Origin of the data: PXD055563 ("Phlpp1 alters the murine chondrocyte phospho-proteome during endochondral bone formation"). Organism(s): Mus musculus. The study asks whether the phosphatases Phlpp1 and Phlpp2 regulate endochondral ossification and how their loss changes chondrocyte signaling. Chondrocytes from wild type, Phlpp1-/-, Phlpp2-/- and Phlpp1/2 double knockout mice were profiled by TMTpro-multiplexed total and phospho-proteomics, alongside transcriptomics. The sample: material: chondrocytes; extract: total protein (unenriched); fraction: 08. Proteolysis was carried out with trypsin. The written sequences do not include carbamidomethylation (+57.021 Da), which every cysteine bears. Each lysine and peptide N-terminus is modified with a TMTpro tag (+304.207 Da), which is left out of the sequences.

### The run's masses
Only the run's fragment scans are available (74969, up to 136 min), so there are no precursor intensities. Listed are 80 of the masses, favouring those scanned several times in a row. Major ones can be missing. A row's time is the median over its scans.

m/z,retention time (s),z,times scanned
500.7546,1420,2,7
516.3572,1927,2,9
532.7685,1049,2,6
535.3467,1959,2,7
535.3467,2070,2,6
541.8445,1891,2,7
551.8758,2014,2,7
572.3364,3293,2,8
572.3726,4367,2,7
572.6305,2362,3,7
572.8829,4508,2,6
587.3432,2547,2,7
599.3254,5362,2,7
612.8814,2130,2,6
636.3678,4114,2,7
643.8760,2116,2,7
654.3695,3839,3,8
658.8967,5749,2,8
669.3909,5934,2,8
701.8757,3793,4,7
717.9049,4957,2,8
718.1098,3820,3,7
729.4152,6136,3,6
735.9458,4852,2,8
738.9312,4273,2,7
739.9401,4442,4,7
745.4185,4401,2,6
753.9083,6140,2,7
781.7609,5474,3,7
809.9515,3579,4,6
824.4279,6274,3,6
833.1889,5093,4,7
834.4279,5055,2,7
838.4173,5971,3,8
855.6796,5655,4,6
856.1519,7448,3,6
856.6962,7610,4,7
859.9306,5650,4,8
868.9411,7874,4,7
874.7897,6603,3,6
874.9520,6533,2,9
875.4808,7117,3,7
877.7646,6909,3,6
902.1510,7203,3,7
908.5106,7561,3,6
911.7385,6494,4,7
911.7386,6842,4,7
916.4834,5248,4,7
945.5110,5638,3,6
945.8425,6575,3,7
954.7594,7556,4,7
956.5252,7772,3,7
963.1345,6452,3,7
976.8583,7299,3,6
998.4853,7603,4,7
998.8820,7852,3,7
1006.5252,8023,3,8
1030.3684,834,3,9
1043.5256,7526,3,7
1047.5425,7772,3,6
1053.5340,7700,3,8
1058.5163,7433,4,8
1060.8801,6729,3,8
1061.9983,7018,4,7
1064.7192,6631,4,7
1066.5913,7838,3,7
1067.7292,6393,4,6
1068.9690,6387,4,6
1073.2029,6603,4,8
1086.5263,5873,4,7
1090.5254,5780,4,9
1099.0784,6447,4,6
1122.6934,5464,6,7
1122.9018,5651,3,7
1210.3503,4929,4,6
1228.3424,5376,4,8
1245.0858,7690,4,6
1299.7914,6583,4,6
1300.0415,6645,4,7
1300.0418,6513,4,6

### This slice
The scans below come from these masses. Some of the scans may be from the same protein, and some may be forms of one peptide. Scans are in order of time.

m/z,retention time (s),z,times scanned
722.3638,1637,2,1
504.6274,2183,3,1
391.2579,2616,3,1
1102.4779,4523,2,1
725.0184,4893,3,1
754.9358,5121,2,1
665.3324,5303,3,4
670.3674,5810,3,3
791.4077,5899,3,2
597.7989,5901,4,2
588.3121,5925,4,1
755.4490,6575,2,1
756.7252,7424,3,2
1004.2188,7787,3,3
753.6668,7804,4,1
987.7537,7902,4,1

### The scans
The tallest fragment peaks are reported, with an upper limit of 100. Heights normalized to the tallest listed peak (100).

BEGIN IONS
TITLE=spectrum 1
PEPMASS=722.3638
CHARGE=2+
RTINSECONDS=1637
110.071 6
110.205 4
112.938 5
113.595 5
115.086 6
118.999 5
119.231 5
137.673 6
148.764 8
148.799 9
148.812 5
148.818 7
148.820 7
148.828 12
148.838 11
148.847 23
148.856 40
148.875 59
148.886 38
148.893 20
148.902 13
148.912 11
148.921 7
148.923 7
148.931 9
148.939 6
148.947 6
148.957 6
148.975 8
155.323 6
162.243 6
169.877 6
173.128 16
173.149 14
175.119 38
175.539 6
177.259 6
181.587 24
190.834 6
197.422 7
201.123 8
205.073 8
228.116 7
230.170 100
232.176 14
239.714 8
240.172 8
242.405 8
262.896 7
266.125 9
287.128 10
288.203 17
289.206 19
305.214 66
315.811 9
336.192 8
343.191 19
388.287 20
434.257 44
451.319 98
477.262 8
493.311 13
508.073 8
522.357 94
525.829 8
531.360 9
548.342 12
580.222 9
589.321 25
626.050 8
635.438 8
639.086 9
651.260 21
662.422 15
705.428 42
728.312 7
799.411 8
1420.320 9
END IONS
Match: unknown

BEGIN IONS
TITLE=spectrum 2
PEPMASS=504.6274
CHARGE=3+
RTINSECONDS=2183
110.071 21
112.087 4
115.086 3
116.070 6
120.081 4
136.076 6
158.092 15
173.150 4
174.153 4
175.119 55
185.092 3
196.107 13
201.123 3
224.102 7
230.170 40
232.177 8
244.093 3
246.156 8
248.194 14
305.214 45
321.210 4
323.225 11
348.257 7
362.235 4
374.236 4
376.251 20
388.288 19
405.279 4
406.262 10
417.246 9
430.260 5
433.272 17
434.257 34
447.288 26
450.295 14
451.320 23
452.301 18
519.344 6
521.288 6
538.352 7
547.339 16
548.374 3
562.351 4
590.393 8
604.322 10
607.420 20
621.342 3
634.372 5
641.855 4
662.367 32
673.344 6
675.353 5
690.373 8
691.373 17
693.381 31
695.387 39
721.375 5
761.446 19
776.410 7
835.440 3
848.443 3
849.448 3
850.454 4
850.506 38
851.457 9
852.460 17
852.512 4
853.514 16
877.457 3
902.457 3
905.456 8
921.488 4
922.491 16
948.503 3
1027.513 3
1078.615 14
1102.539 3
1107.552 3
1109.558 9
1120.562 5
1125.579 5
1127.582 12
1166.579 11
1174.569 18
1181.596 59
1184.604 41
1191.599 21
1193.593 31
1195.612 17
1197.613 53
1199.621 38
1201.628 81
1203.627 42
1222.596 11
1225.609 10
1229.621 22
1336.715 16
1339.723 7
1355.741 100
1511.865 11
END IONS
Match: EIDNEKR (confidence 0.99)
Identified fragments: imm(R-NH3) (112.087) | y_1-NH3 (158.092) | y_1 (175.119) | tag ion (305.214) | a_1 (406.262) | y_4-NH3++ (417.246) | b_1 (434.257) | a_2 (519.344) | b_2 (547.339) | y_2-NH3 (590.393) | y_2 (607.420) | a_3 (634.372) | b_3 (662.367) | b_4 (776.410) | y_4 (850.506) | a_5 (877.457) | b_5 (905.456) | y_5-NH3 (948.503) | y_6 (1078.615) | parent (1511.865)

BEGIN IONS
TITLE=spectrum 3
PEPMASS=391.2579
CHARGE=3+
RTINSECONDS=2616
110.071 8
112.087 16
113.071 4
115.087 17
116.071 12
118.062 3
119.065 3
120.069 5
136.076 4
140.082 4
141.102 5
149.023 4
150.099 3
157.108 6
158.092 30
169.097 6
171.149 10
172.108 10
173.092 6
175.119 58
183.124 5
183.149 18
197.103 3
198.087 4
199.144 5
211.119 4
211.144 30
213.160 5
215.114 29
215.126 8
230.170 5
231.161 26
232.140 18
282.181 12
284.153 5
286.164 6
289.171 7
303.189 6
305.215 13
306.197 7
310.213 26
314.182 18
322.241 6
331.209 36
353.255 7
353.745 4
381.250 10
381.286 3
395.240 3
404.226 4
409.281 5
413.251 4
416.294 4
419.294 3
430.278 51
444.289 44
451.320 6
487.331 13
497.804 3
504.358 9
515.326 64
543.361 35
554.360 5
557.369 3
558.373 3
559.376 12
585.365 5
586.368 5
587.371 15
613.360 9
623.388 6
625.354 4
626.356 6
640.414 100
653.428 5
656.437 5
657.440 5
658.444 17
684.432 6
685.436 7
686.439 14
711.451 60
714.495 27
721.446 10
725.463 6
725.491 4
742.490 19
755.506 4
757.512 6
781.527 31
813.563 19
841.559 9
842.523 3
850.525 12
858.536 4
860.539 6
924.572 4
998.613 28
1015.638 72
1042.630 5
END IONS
Match: RAPLVVGR (confidence 0.99)
Identified fragments: imm(R-NH3) (112.087) | internal-AP-CO (141.102) | y_1-H2O (157.108) | y_1-NH3 (158.092) | internal-AP (169.097) | internal-VV-CO (171.149) | y_1 (175.119) | internal-PL-CO (183.149) | internal-VV (199.144) | internal-PL (211.144) | internal-LV (213.160) | y_2-NH3 (215.114) | b_1++ (231.161) | y_2 (232.140) | internal-APL (282.181) | tag ion (305.215) | internal-PLV (310.213) | y_3-NH3 (314.182) | y_3 (331.209) | internal-APLV (381.250) | internal-PLVV (409.281) | y_4-NH3 (413.251) | y_4 (430.278) | a_2 (504.358) | b_2-NH3 (515.326) | y_5 (543.361) | y_6-NH3 (623.388) | y_6 (640.414) | y_7 (711.451) | a_4 (714.495) | b_4-NH3 (725.463) | b_4 (742.490) | a_5 (813.563) | b_5 (841.559)

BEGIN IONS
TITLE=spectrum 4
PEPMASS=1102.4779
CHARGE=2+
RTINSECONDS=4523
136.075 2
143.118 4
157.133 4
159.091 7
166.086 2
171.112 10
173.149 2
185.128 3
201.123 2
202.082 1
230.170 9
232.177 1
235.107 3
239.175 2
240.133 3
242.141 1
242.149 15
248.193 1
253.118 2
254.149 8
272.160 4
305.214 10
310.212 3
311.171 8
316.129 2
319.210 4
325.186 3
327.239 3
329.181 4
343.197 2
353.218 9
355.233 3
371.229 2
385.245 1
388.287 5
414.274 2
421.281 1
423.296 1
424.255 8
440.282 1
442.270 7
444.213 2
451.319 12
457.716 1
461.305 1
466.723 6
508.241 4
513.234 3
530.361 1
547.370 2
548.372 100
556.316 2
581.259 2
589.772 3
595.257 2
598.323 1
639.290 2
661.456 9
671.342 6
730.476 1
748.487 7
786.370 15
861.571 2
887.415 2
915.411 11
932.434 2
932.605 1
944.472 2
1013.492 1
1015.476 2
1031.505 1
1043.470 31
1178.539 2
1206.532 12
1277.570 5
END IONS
Match: unassigned

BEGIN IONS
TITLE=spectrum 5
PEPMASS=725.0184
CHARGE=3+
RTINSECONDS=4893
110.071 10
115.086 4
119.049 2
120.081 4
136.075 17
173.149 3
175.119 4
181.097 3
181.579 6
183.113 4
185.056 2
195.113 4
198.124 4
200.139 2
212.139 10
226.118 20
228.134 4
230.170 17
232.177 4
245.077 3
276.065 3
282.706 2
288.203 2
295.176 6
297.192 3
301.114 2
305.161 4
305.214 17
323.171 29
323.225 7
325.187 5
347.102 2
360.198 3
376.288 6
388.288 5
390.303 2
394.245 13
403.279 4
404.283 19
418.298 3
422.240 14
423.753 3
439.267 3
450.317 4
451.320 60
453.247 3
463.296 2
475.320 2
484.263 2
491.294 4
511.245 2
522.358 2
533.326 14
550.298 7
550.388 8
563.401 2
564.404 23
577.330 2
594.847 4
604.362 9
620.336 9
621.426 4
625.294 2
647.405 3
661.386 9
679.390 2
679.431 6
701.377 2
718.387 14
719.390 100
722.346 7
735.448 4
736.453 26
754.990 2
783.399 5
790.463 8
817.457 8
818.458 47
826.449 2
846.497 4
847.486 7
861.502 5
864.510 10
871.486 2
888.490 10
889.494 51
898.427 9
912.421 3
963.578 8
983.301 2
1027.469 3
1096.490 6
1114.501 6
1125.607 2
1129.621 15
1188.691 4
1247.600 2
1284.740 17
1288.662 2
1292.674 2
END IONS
Match: WEYDESYCDAVK (confidence 0.99)
Identified fragments: imm(Y) (136.075) | tag ion (305.214) | y_1 (451.320) | a_1 (463.296) | b_1 (491.294) | y_2 (550.388) | b_2 (620.336) | y_3 (621.426) | y_4 (736.453) | b_3 (783.399) | b_4 (898.427) | b_5 (1027.469) | b_6-H2O (1096.490) | b_6 (1114.501)
Likely co-fragmented peptide: VEADVAPPQVQGDLK (3+), giving b_2 (533.326) | y_2 (564.404) | b_3 (604.362) | y_3 (679.431) | b_4 (719.390) | b_5 (818.458) | y_5 (864.510) | b_6 (889.494) | y_6 (963.578) | y_8 (1188.691)

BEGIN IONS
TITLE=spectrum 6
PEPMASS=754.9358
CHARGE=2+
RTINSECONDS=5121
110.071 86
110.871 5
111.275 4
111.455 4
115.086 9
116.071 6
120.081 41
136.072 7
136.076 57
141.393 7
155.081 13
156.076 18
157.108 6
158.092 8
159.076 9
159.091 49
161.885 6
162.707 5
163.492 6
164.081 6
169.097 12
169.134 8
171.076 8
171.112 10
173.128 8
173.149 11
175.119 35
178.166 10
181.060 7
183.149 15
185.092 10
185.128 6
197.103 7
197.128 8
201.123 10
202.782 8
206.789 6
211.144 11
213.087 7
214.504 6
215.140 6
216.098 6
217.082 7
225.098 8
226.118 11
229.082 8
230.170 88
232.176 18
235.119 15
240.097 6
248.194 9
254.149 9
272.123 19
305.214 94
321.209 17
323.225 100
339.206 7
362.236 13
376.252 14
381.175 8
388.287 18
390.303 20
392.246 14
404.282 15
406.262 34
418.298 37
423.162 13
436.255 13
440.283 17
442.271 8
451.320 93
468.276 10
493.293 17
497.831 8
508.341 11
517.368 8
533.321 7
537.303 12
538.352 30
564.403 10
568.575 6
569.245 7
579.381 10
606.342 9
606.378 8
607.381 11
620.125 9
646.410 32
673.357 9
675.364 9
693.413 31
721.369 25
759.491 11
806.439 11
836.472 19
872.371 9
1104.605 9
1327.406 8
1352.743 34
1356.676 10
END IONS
Match: TSLSMFSK (confidence 0.65)
Identified fragments: imm(F) (120.081) | tag ion (305.214) | b_1 (406.262) | y_1 (451.320) | b_2 (493.293) | y_2 (538.352) | b_3 (606.378) | b_4 (693.413) | b_5-H2O (806.439)

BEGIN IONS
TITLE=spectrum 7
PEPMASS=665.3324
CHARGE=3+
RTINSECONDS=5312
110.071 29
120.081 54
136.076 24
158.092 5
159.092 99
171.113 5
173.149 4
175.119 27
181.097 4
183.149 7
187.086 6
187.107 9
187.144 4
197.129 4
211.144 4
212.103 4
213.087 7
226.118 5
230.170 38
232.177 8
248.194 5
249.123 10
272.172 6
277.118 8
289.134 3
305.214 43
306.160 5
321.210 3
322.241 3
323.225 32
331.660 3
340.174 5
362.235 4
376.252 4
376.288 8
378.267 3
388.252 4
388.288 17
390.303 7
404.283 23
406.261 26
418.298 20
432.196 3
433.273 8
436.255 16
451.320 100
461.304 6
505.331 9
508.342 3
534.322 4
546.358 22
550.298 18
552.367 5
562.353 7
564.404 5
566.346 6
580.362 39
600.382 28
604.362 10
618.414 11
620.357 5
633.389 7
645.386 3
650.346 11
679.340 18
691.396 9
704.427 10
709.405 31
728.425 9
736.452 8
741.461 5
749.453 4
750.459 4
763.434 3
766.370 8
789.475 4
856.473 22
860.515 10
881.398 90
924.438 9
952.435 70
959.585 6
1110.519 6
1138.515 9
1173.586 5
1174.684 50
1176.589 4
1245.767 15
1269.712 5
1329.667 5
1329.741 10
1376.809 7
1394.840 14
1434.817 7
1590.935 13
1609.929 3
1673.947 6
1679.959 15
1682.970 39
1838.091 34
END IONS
Match: MNESDAWFEEK (confidence 0.99)
Identified fragments: imm(F) (120.081) | imm(W) (159.092) | tag ion (305.214) | b_1 (436.255) | y_1 (451.320) | b_2 (550.298) | y_2-H2O (562.353) | y_2 (580.362) | b_3 (679.340) | y_3-H2O (691.396) | y_3 (709.405) | b_4 (766.370) | y_4 (856.473) | b_5 (881.398) | a_6 (924.438) | b_6 (952.435) | a_7 (1110.519) | b_7 (1138.515)

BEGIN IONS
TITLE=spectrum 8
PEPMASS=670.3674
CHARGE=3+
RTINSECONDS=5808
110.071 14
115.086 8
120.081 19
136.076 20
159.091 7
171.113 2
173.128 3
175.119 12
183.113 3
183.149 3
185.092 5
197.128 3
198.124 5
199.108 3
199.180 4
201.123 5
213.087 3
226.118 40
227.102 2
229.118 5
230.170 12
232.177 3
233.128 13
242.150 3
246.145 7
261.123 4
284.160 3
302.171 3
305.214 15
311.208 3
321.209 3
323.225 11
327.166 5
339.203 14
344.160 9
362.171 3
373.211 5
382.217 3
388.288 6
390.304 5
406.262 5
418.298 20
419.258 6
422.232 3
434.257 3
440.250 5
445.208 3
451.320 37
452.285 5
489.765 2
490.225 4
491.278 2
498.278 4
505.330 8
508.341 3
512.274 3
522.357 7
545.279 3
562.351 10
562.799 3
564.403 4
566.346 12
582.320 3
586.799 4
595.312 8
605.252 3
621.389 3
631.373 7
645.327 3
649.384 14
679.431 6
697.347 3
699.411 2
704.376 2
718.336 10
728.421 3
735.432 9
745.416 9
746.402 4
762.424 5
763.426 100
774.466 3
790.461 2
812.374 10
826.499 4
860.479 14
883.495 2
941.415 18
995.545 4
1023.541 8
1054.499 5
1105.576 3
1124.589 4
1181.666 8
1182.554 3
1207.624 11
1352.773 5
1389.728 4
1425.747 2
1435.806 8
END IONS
Match: LSGSNPYTTVTPQIIN (confidence 0.99)
Identified fragments: imm(Y) (136.076) | y_2-NH3 (229.118) | y_2 (246.145) | internal-TTV-H2O (284.160) | internal-TTV (302.171) | tag ion (305.214) | internal-TPQ (327.166) | internal-PQI (339.203) | internal-PYT-H2O (344.160) | internal-PYT (362.171) | a_1 (390.304) | b_1 (418.298) | internal-TPQI (440.250) | internal-PQII (452.285) | b_2 (505.330) | b_3 (562.351) | a_4 (621.389) | b_4-H2O (631.373) | b_4 (649.384) | a_5 (735.432) | b_5-H2O (745.416) | b_5-NH3 (746.402) | b_5 (763.426) | b_6 (860.479) | a_7 (995.545) | b_7 (1023.541) | b_8 (1124.589) | b_9-H2O (1207.624) | b_11 (1425.747)

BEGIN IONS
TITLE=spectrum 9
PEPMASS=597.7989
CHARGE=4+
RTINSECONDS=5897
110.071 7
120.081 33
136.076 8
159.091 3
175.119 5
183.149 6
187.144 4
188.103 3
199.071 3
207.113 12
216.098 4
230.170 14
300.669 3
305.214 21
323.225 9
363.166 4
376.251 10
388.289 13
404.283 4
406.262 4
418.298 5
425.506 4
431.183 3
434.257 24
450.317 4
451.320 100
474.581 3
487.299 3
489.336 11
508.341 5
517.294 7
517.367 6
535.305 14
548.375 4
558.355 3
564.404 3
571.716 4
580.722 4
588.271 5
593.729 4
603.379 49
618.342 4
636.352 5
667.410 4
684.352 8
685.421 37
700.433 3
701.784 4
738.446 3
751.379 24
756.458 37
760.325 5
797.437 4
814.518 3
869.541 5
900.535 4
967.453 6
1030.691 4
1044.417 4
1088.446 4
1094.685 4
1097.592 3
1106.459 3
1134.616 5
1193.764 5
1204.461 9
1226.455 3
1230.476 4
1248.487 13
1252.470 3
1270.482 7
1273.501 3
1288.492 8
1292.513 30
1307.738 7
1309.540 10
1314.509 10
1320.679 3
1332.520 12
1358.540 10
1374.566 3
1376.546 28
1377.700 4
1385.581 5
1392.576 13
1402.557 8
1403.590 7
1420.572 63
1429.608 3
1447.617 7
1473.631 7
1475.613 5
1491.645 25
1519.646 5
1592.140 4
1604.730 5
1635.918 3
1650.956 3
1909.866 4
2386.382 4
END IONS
Match: ETTDTDTADQVIASFK, carrying a calcium ion in place of two protons (+37.947 Da) at an undetermined site (confidence 0.90)
Identified fragments: imm(F) (120.081) | tag ion (305.214) | a_1 (406.262) | b_1 (434.257) | y_1 (451.320) | b_2-H2O (517.294) | b_2 (535.305) | b_3-H2O (618.342) | b_3 (636.352) | y_3-H2O (667.410) | y_3 (685.421) | y_4-H2O (738.446) | b_4 (751.379) | y_4 (756.458) | y_5 (869.541) | b_6 (967.453) | b_9 (1292.513) | y_9 (1320.679) | a_10 (1392.576) | b_10-H2O (1402.557) | b_10 (1420.572) | a_11 (1491.645) | b_11 (1519.646)

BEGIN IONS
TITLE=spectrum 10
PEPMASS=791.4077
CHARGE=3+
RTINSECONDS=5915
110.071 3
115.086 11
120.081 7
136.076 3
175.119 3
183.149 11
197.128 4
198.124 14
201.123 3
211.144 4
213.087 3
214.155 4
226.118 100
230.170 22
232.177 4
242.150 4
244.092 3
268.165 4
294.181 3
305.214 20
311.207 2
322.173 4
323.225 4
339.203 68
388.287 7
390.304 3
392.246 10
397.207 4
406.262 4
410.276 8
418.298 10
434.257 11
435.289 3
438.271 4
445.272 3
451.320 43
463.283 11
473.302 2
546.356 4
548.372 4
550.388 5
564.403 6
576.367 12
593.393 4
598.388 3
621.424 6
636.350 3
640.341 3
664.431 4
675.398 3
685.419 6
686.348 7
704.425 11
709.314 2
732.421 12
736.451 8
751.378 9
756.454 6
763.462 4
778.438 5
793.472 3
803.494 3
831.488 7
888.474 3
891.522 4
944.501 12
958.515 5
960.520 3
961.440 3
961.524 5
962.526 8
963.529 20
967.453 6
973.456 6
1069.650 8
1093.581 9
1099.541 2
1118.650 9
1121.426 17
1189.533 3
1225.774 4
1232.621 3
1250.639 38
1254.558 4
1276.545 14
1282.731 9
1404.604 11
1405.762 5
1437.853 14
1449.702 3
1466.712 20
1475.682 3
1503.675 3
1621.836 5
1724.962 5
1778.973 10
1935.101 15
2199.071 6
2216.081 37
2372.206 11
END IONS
Match: ETTDTDTADQVIASFK plus a sodium ion in place of a proton (+21.982 Da), site not determined (confidence 0.40)
Identified fragments: imm(F) (120.081) | tag ion (305.214) | a_1 (406.262) | b_1 (434.257) | y_1 (451.320) | y_2 (598.388) | b_3 (636.350) | y_3 (685.419) | b_4 (751.378) | y_4 (756.454) | b_6 (967.453) | b_9 (1276.545) | b_10 (1404.604) | y_10 (1405.762) | a_11 (1475.682) | b_11 (1503.675) | y_12 (1621.836) | parent (2372.206)

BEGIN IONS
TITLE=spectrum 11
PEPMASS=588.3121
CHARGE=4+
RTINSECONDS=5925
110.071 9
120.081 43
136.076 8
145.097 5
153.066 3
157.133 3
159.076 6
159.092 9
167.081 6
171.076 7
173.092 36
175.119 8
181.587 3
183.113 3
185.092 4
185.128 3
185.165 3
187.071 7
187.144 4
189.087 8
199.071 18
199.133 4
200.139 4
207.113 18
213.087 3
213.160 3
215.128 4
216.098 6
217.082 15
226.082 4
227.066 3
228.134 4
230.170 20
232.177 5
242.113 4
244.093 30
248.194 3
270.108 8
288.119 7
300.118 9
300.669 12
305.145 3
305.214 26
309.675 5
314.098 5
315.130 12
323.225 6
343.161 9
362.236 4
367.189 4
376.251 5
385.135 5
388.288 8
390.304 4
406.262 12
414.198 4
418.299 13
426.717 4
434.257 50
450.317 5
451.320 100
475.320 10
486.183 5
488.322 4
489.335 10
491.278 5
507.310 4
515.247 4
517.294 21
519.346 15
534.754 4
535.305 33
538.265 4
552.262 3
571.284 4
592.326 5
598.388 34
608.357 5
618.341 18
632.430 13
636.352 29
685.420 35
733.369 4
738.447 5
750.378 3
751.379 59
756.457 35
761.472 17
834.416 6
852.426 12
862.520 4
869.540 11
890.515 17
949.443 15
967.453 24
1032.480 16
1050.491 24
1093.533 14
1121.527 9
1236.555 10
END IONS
Against scan 9, the neutral mass is about 37.95 Da lighter. The peaks in common include scan 9's b_2, b_3, b_4, b_6, y_1, y_3, y_4 and y_5.
Match: ETTDTDTADQVIASFK (confidence 0.99)
Identified fragments: imm(F) (120.081) | internal-TA-CO (145.097) | internal-IA-CO (157.133) | internal-AS (159.076) | internal-TA (173.092) | internal-IA (185.128) | internal-VI-CO (185.165) | internal-AD (187.071) | internal-TD-CO (189.087) | internal-TD-H2O (199.071) | internal-QV-CO (200.139) | internal-VI (213.160) | internal-DQ-CO (216.098) | internal-TD (217.082) | internal-QV (228.134) | internal-DQ (244.093) | internal-DTA-H2O (270.108) | internal-DTA (288.119) | tag ion (305.214) | internal-ADQ (315.130) | internal-DQV (343.161) | a_1 (406.262) | internal-ADQV (414.198) | b_1 (434.257) | y_1 (451.320) | a_2 (507.310) | b_2-H2O (517.294) | b_2 (535.305) | y_2 (598.388) | a_3 (608.357) | b_3-H2O (618.341) | b_3 (636.352) | y_3 (685.420) | b_4-H2O (733.369) | y_4-H2O (738.447) | b_4 (751.379) | y_4 (756.457) | b_5-H2O (834.416) | b_5 (852.426) | y_5 (869.540) | b_6-H2O (949.443) | b_6 (967.453) | b_7-H2O (1050.491) | b_8-H2O (1121.527) | b_9-H2O (1236.555)

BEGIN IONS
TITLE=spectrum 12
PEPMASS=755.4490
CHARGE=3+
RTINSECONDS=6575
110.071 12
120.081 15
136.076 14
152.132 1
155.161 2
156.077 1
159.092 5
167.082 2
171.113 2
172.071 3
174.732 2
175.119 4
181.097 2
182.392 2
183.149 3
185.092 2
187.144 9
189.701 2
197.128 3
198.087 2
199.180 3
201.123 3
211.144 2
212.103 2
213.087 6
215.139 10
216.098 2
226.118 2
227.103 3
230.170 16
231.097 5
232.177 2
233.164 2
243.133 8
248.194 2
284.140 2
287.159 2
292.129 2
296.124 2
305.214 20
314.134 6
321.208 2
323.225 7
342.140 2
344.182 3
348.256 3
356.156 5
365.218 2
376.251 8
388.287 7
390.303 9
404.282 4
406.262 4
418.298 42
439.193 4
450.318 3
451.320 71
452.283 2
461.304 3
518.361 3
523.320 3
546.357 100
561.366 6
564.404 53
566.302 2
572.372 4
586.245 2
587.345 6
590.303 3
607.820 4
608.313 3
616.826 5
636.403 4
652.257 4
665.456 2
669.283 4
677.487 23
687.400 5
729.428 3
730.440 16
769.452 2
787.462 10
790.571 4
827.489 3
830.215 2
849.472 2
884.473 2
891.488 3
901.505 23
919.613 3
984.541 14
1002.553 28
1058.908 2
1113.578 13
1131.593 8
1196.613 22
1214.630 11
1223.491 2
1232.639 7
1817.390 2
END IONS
Match: IQPSGNTETLELLIK (confidence 0.99)
Identified fragments: internal-PS-H2O (167.082) | internal-GN (172.071) | internal-PS (185.092) | internal-TL-CO (187.144) | internal-TL-H2O (197.128) | internal-NT-H2O (198.087) | internal-TE-H2O (213.087) | internal-TL (215.139) | internal-NT (216.098) | internal-QP (226.118) | internal-TE (231.097) | internal-LE (243.133) | tag ion (305.214) | internal-ETL (344.182) | internal-PSGN (356.156) | a_1 (390.303) | b_1 (418.298) | y_1 (451.320) | a_2 (518.361) | b_2 (546.357) | y_2 (564.404) | internal-PSGNTE (586.245) | y_3 (677.487) | b_4 (730.440) | b_5-H2O (769.452) | b_5 (787.462) | y_4 (790.571) | b_6-NH3 (884.473) | b_6 (901.505) | y_5 (919.613) | b_7-H2O (984.541) | b_7 (1002.553) | b_8-H2O (1113.578) | b_8 (1131.593) | b_9-H2O (1214.630) | b_9 (1232.639)

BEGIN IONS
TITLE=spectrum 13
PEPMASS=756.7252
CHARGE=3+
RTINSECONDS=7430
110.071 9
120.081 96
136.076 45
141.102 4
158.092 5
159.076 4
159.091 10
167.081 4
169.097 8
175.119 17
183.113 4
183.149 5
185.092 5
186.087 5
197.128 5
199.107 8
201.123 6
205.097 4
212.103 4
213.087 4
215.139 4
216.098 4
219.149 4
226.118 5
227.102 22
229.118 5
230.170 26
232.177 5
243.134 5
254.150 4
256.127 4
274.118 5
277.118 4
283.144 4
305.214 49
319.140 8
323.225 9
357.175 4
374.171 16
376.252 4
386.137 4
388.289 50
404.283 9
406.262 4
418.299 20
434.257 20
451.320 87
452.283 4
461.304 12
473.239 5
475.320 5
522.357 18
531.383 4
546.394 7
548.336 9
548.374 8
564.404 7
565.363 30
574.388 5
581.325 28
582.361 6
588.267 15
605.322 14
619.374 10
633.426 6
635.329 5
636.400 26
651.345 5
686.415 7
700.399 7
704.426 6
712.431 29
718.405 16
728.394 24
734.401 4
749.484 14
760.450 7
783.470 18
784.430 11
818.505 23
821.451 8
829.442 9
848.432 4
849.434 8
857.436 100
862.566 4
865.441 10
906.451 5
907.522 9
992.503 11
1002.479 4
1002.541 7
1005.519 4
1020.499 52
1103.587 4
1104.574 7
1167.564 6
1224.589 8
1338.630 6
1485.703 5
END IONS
Match: EFFEYFGNFAFNK (confidence 0.99)
Identified fragments: imm(F) (120.081) | imm(Y) (136.076) | internal-FG (205.097) | internal-FE (277.118) | tag ion (305.214) | internal-FGN (319.140) | a_1 (406.262) | b_1 (434.257) | y_1 (451.320) | y_2-NH3 (548.336) | y_2 (565.363) | b_2 (581.325) | a_3 (700.399) | y_3 (712.431) | b_3 (728.394) | y_4 (783.470) | a_4 (829.442) | b_4 (857.436) | a_5 (992.503) | b_5 (1020.499) | b_6 (1167.564) | b_7 (1224.589) | b_8 (1338.630) | b_9 (1485.703)

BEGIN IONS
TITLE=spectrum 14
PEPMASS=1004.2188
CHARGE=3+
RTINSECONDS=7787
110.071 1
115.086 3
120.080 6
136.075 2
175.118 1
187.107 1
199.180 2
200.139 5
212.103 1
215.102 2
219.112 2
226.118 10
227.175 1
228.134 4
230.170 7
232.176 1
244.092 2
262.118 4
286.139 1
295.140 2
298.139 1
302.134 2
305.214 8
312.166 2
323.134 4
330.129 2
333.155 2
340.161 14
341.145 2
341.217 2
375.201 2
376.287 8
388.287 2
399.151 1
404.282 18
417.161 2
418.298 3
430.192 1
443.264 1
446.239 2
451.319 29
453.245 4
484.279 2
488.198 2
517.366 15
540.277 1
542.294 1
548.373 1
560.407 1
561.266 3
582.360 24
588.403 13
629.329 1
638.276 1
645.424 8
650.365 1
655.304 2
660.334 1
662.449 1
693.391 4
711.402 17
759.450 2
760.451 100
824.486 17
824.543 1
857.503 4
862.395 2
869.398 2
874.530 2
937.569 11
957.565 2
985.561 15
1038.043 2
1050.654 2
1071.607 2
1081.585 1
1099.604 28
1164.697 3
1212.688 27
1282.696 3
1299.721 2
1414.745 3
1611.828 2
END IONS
Match: VLAGDPQNISDVDAFNLLLEMK (confidence 0.99)
Identified fragments: imm(F) (120.080) | internal-DV-CO (187.107) | internal-LL-CO (199.180) | internal-NI-CO (200.139) | internal-DV (215.102) | internal-AF (219.112) | internal-PQ (226.118) | internal-LL (227.175) | internal-NI (228.134) | internal-AGD (244.092) | internal-FN (262.118) | internal-VDA (286.139) | internal-SDV (302.134) | tag ion (305.214) | internal-DVD (330.129) | internal-AFN (333.155) | internal-PQN (340.161) | internal-DPQ (341.145) | internal-NLL (341.217) | internal-FNL (375.201) | a_1 (376.287) | b_1 (404.282) | internal-SDVD (417.161) | internal-NISD (430.192) | internal-AFNL (446.239) | y_1 (451.319) | internal-PQNI (453.245) | b_2 (517.366) | internal-PQNIS (540.277) | a_3 (560.407) | y_2 (582.360) | b_3 (588.403) | b_4 (645.424) | internal-PQNISD (655.304) | y_3-H2O (693.391) | y_3 (711.402) | b_5 (760.451) | y_4 (824.486) | b_6 (857.503) | y_5 (937.569) | a_7 (957.565) | b_7 (985.561) | y_6 (1050.654) | a_8 (1071.607) | b_8-H2O (1081.585) | b_8 (1099.604) | y_7 (1164.697) | b_9 (1212.688) | b_10-NH3 (1282.696) | b_10 (1299.721) | b_11 (1414.745) | b_13-NH3 (1611.828)

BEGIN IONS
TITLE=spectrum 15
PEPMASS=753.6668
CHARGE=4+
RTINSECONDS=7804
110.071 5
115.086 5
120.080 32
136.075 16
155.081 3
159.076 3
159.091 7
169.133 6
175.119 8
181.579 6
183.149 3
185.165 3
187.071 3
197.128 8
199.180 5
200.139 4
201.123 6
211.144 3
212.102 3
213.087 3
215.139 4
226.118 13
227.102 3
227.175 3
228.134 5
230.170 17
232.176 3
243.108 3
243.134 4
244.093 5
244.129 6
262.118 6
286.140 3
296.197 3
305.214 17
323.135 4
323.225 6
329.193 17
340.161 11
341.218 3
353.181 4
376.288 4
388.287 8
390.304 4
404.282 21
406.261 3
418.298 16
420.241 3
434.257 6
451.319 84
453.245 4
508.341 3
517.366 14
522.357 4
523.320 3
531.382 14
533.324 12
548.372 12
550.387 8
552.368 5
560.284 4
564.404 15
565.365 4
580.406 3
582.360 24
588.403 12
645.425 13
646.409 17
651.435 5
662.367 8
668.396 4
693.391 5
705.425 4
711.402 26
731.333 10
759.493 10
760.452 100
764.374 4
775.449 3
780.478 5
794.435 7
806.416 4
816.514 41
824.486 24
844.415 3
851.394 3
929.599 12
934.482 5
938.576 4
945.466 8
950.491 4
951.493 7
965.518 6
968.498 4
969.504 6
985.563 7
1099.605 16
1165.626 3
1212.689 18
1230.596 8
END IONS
Match: VLAGDPQNISDVDAFNLLLEMK via the M+1 peak (confidence 0.99)
Identified fragments: imm(F) (120.080) | internal-DA-CO (159.076) | internal-DA (187.071) | internal-LL-CO (199.180) | internal-NI-CO (200.139) | internal-IS (201.123) | internal-DP (213.087) | internal-LE-CO (215.139) | internal-PQ (226.118) | internal-LL (227.175) | internal-NI (228.134) | internal-QN (243.108) | internal-LE (243.134) | internal-AGD (244.093) | internal-FN (262.118) | internal-VDA (286.140) | tag ion (305.214) | internal-PQN (340.161) | internal-NLL (341.218) | a_1 (376.288) | b_1 (404.282) | y_1 (451.319) | internal-PQNI (453.245) | b_2 (517.366) | y_2 (582.360) | b_3 (588.403) | b_4 (645.425) | y_3-H2O (693.391) | y_3 (711.402) | b_5 (760.452) | y_4 (824.486) | b_7 (985.563) | b_8 (1099.605) | b_9 (1212.689)

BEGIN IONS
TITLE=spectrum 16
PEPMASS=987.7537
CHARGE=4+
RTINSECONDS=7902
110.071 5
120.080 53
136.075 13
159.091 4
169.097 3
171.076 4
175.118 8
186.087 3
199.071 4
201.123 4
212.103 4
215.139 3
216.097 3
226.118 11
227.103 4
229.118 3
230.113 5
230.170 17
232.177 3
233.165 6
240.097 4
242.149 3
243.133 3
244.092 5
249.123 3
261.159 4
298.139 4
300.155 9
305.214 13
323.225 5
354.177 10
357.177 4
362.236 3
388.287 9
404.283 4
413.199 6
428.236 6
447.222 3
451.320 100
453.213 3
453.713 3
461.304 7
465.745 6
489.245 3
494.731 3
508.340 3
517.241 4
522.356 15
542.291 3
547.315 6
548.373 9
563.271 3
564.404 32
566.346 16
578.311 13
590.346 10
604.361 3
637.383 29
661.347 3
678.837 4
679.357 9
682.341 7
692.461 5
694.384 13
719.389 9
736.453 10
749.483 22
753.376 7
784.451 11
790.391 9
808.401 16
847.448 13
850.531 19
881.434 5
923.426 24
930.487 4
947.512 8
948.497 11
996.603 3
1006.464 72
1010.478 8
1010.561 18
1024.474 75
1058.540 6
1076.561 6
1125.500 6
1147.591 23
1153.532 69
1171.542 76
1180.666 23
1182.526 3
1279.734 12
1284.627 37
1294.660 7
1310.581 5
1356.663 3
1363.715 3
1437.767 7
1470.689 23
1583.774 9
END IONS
Match: GVEEQTQAFFEGFNEILPQQYLQYFDAK (confidence 0.99)
Identified fragments: imm(F) (120.080) | imm(Y) (136.075) | tag ion (305.214) | internal-PQQ (354.177) | internal-NEI (357.177) | b_1 (362.236) | y_1 (451.320) | b_2 (461.304) | y_5-NH3++ (465.745) | internal-PQQY (517.241) | y_2 (522.356) | b_3 (590.346) | y_3 (637.383) | b_4 (719.389) | y_4 (784.451) | b_5 (847.448) | b_6-H2O (930.487) | y_5 (947.512) | b_6 (948.497) | b_7-H2O (1058.540) | b_7 (1076.561) | b_8 (1147.591) | b_9 (1294.660)
Likely co-fragmented peptide: M[Oxidation]TEAQEDGQSTSELIGQFGVGFYSAFLVADK (4+), giving y_2 (566.346) | b_3 (682.341) | y_4 (736.453) | b_4 (753.376) | b_5 (881.434) | y_6 (996.603) | b_6 (1010.478) | b_7 (1125.500) | b_8 (1182.526) | b_9 (1310.581)

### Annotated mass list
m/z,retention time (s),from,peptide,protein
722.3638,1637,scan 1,not assigned,-
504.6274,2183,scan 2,EIDNEKR,Itch
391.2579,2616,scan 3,RAPLVVGR,Fam20b
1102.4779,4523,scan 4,not assigned,-
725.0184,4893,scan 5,WEYDESYCDAVK,Fam20b
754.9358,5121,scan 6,TSLSMFSK (uncertain),"Snx2, if the peptide is right"
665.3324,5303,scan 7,MNESDAWFEEK,Snx2
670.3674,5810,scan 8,LSGSNPYTTVTPQIIN,Actn4
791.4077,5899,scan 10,ETTDTDTADQVIASFK with a sodium ion in place of a proton (+21.982 Da) (unlocalised) (only a guess),"Actn4, if the peptide is right"
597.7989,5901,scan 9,"ETTDTDTADQVIASFK plus a calcium ion in place of two protons (+37.947 Da), site not determined",Actn4
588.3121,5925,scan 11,ETTDTDTADQVIASFK,Actn4
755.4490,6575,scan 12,IQPSGNTETLELLIK,Mtpap
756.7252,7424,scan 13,EFFEYFGNFAFNK,Mtpap
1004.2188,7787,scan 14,VLAGDPQNISDVDAFNLLLEMK,TraB domain-containing protein (Q8CF50)
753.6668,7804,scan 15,VLAGDPQNISDVDAFNLLLEMK via the M+1 peak,TraB domain-containing protein (Q8CF50)
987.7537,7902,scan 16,GVEEQTQAFFEGFNEILPQQYLQYFDAK,Itch

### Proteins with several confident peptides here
- Scans 2 and 16: 2 peptides of E3 ubiquitin-protein ligase Itchy (Itch, Q8C863). These scans cover residues 710-737 and 779-785 of its 864 residues.
- Scans 3 and 5: 2 peptides of Glycosaminoglycan xylosylkinase (Fam20b, Q8VCS3). These scans cover residues 161-168 and 250-261 of its 409 residues.
- Scans 8, 9 and 11: 2 peptides of Alpha-actinin-4 (Actn4, P57780). These scans cover residues 606-621 and 839-854 of its 912 residues. Scan 10 may belong here too.
- Scans 12 and 13: 2 peptides of Poly(A) RNA polymerase, mitochondrial (Mtpap, Q9D0D3). These scans cover residues 431-458 of its 585 residues.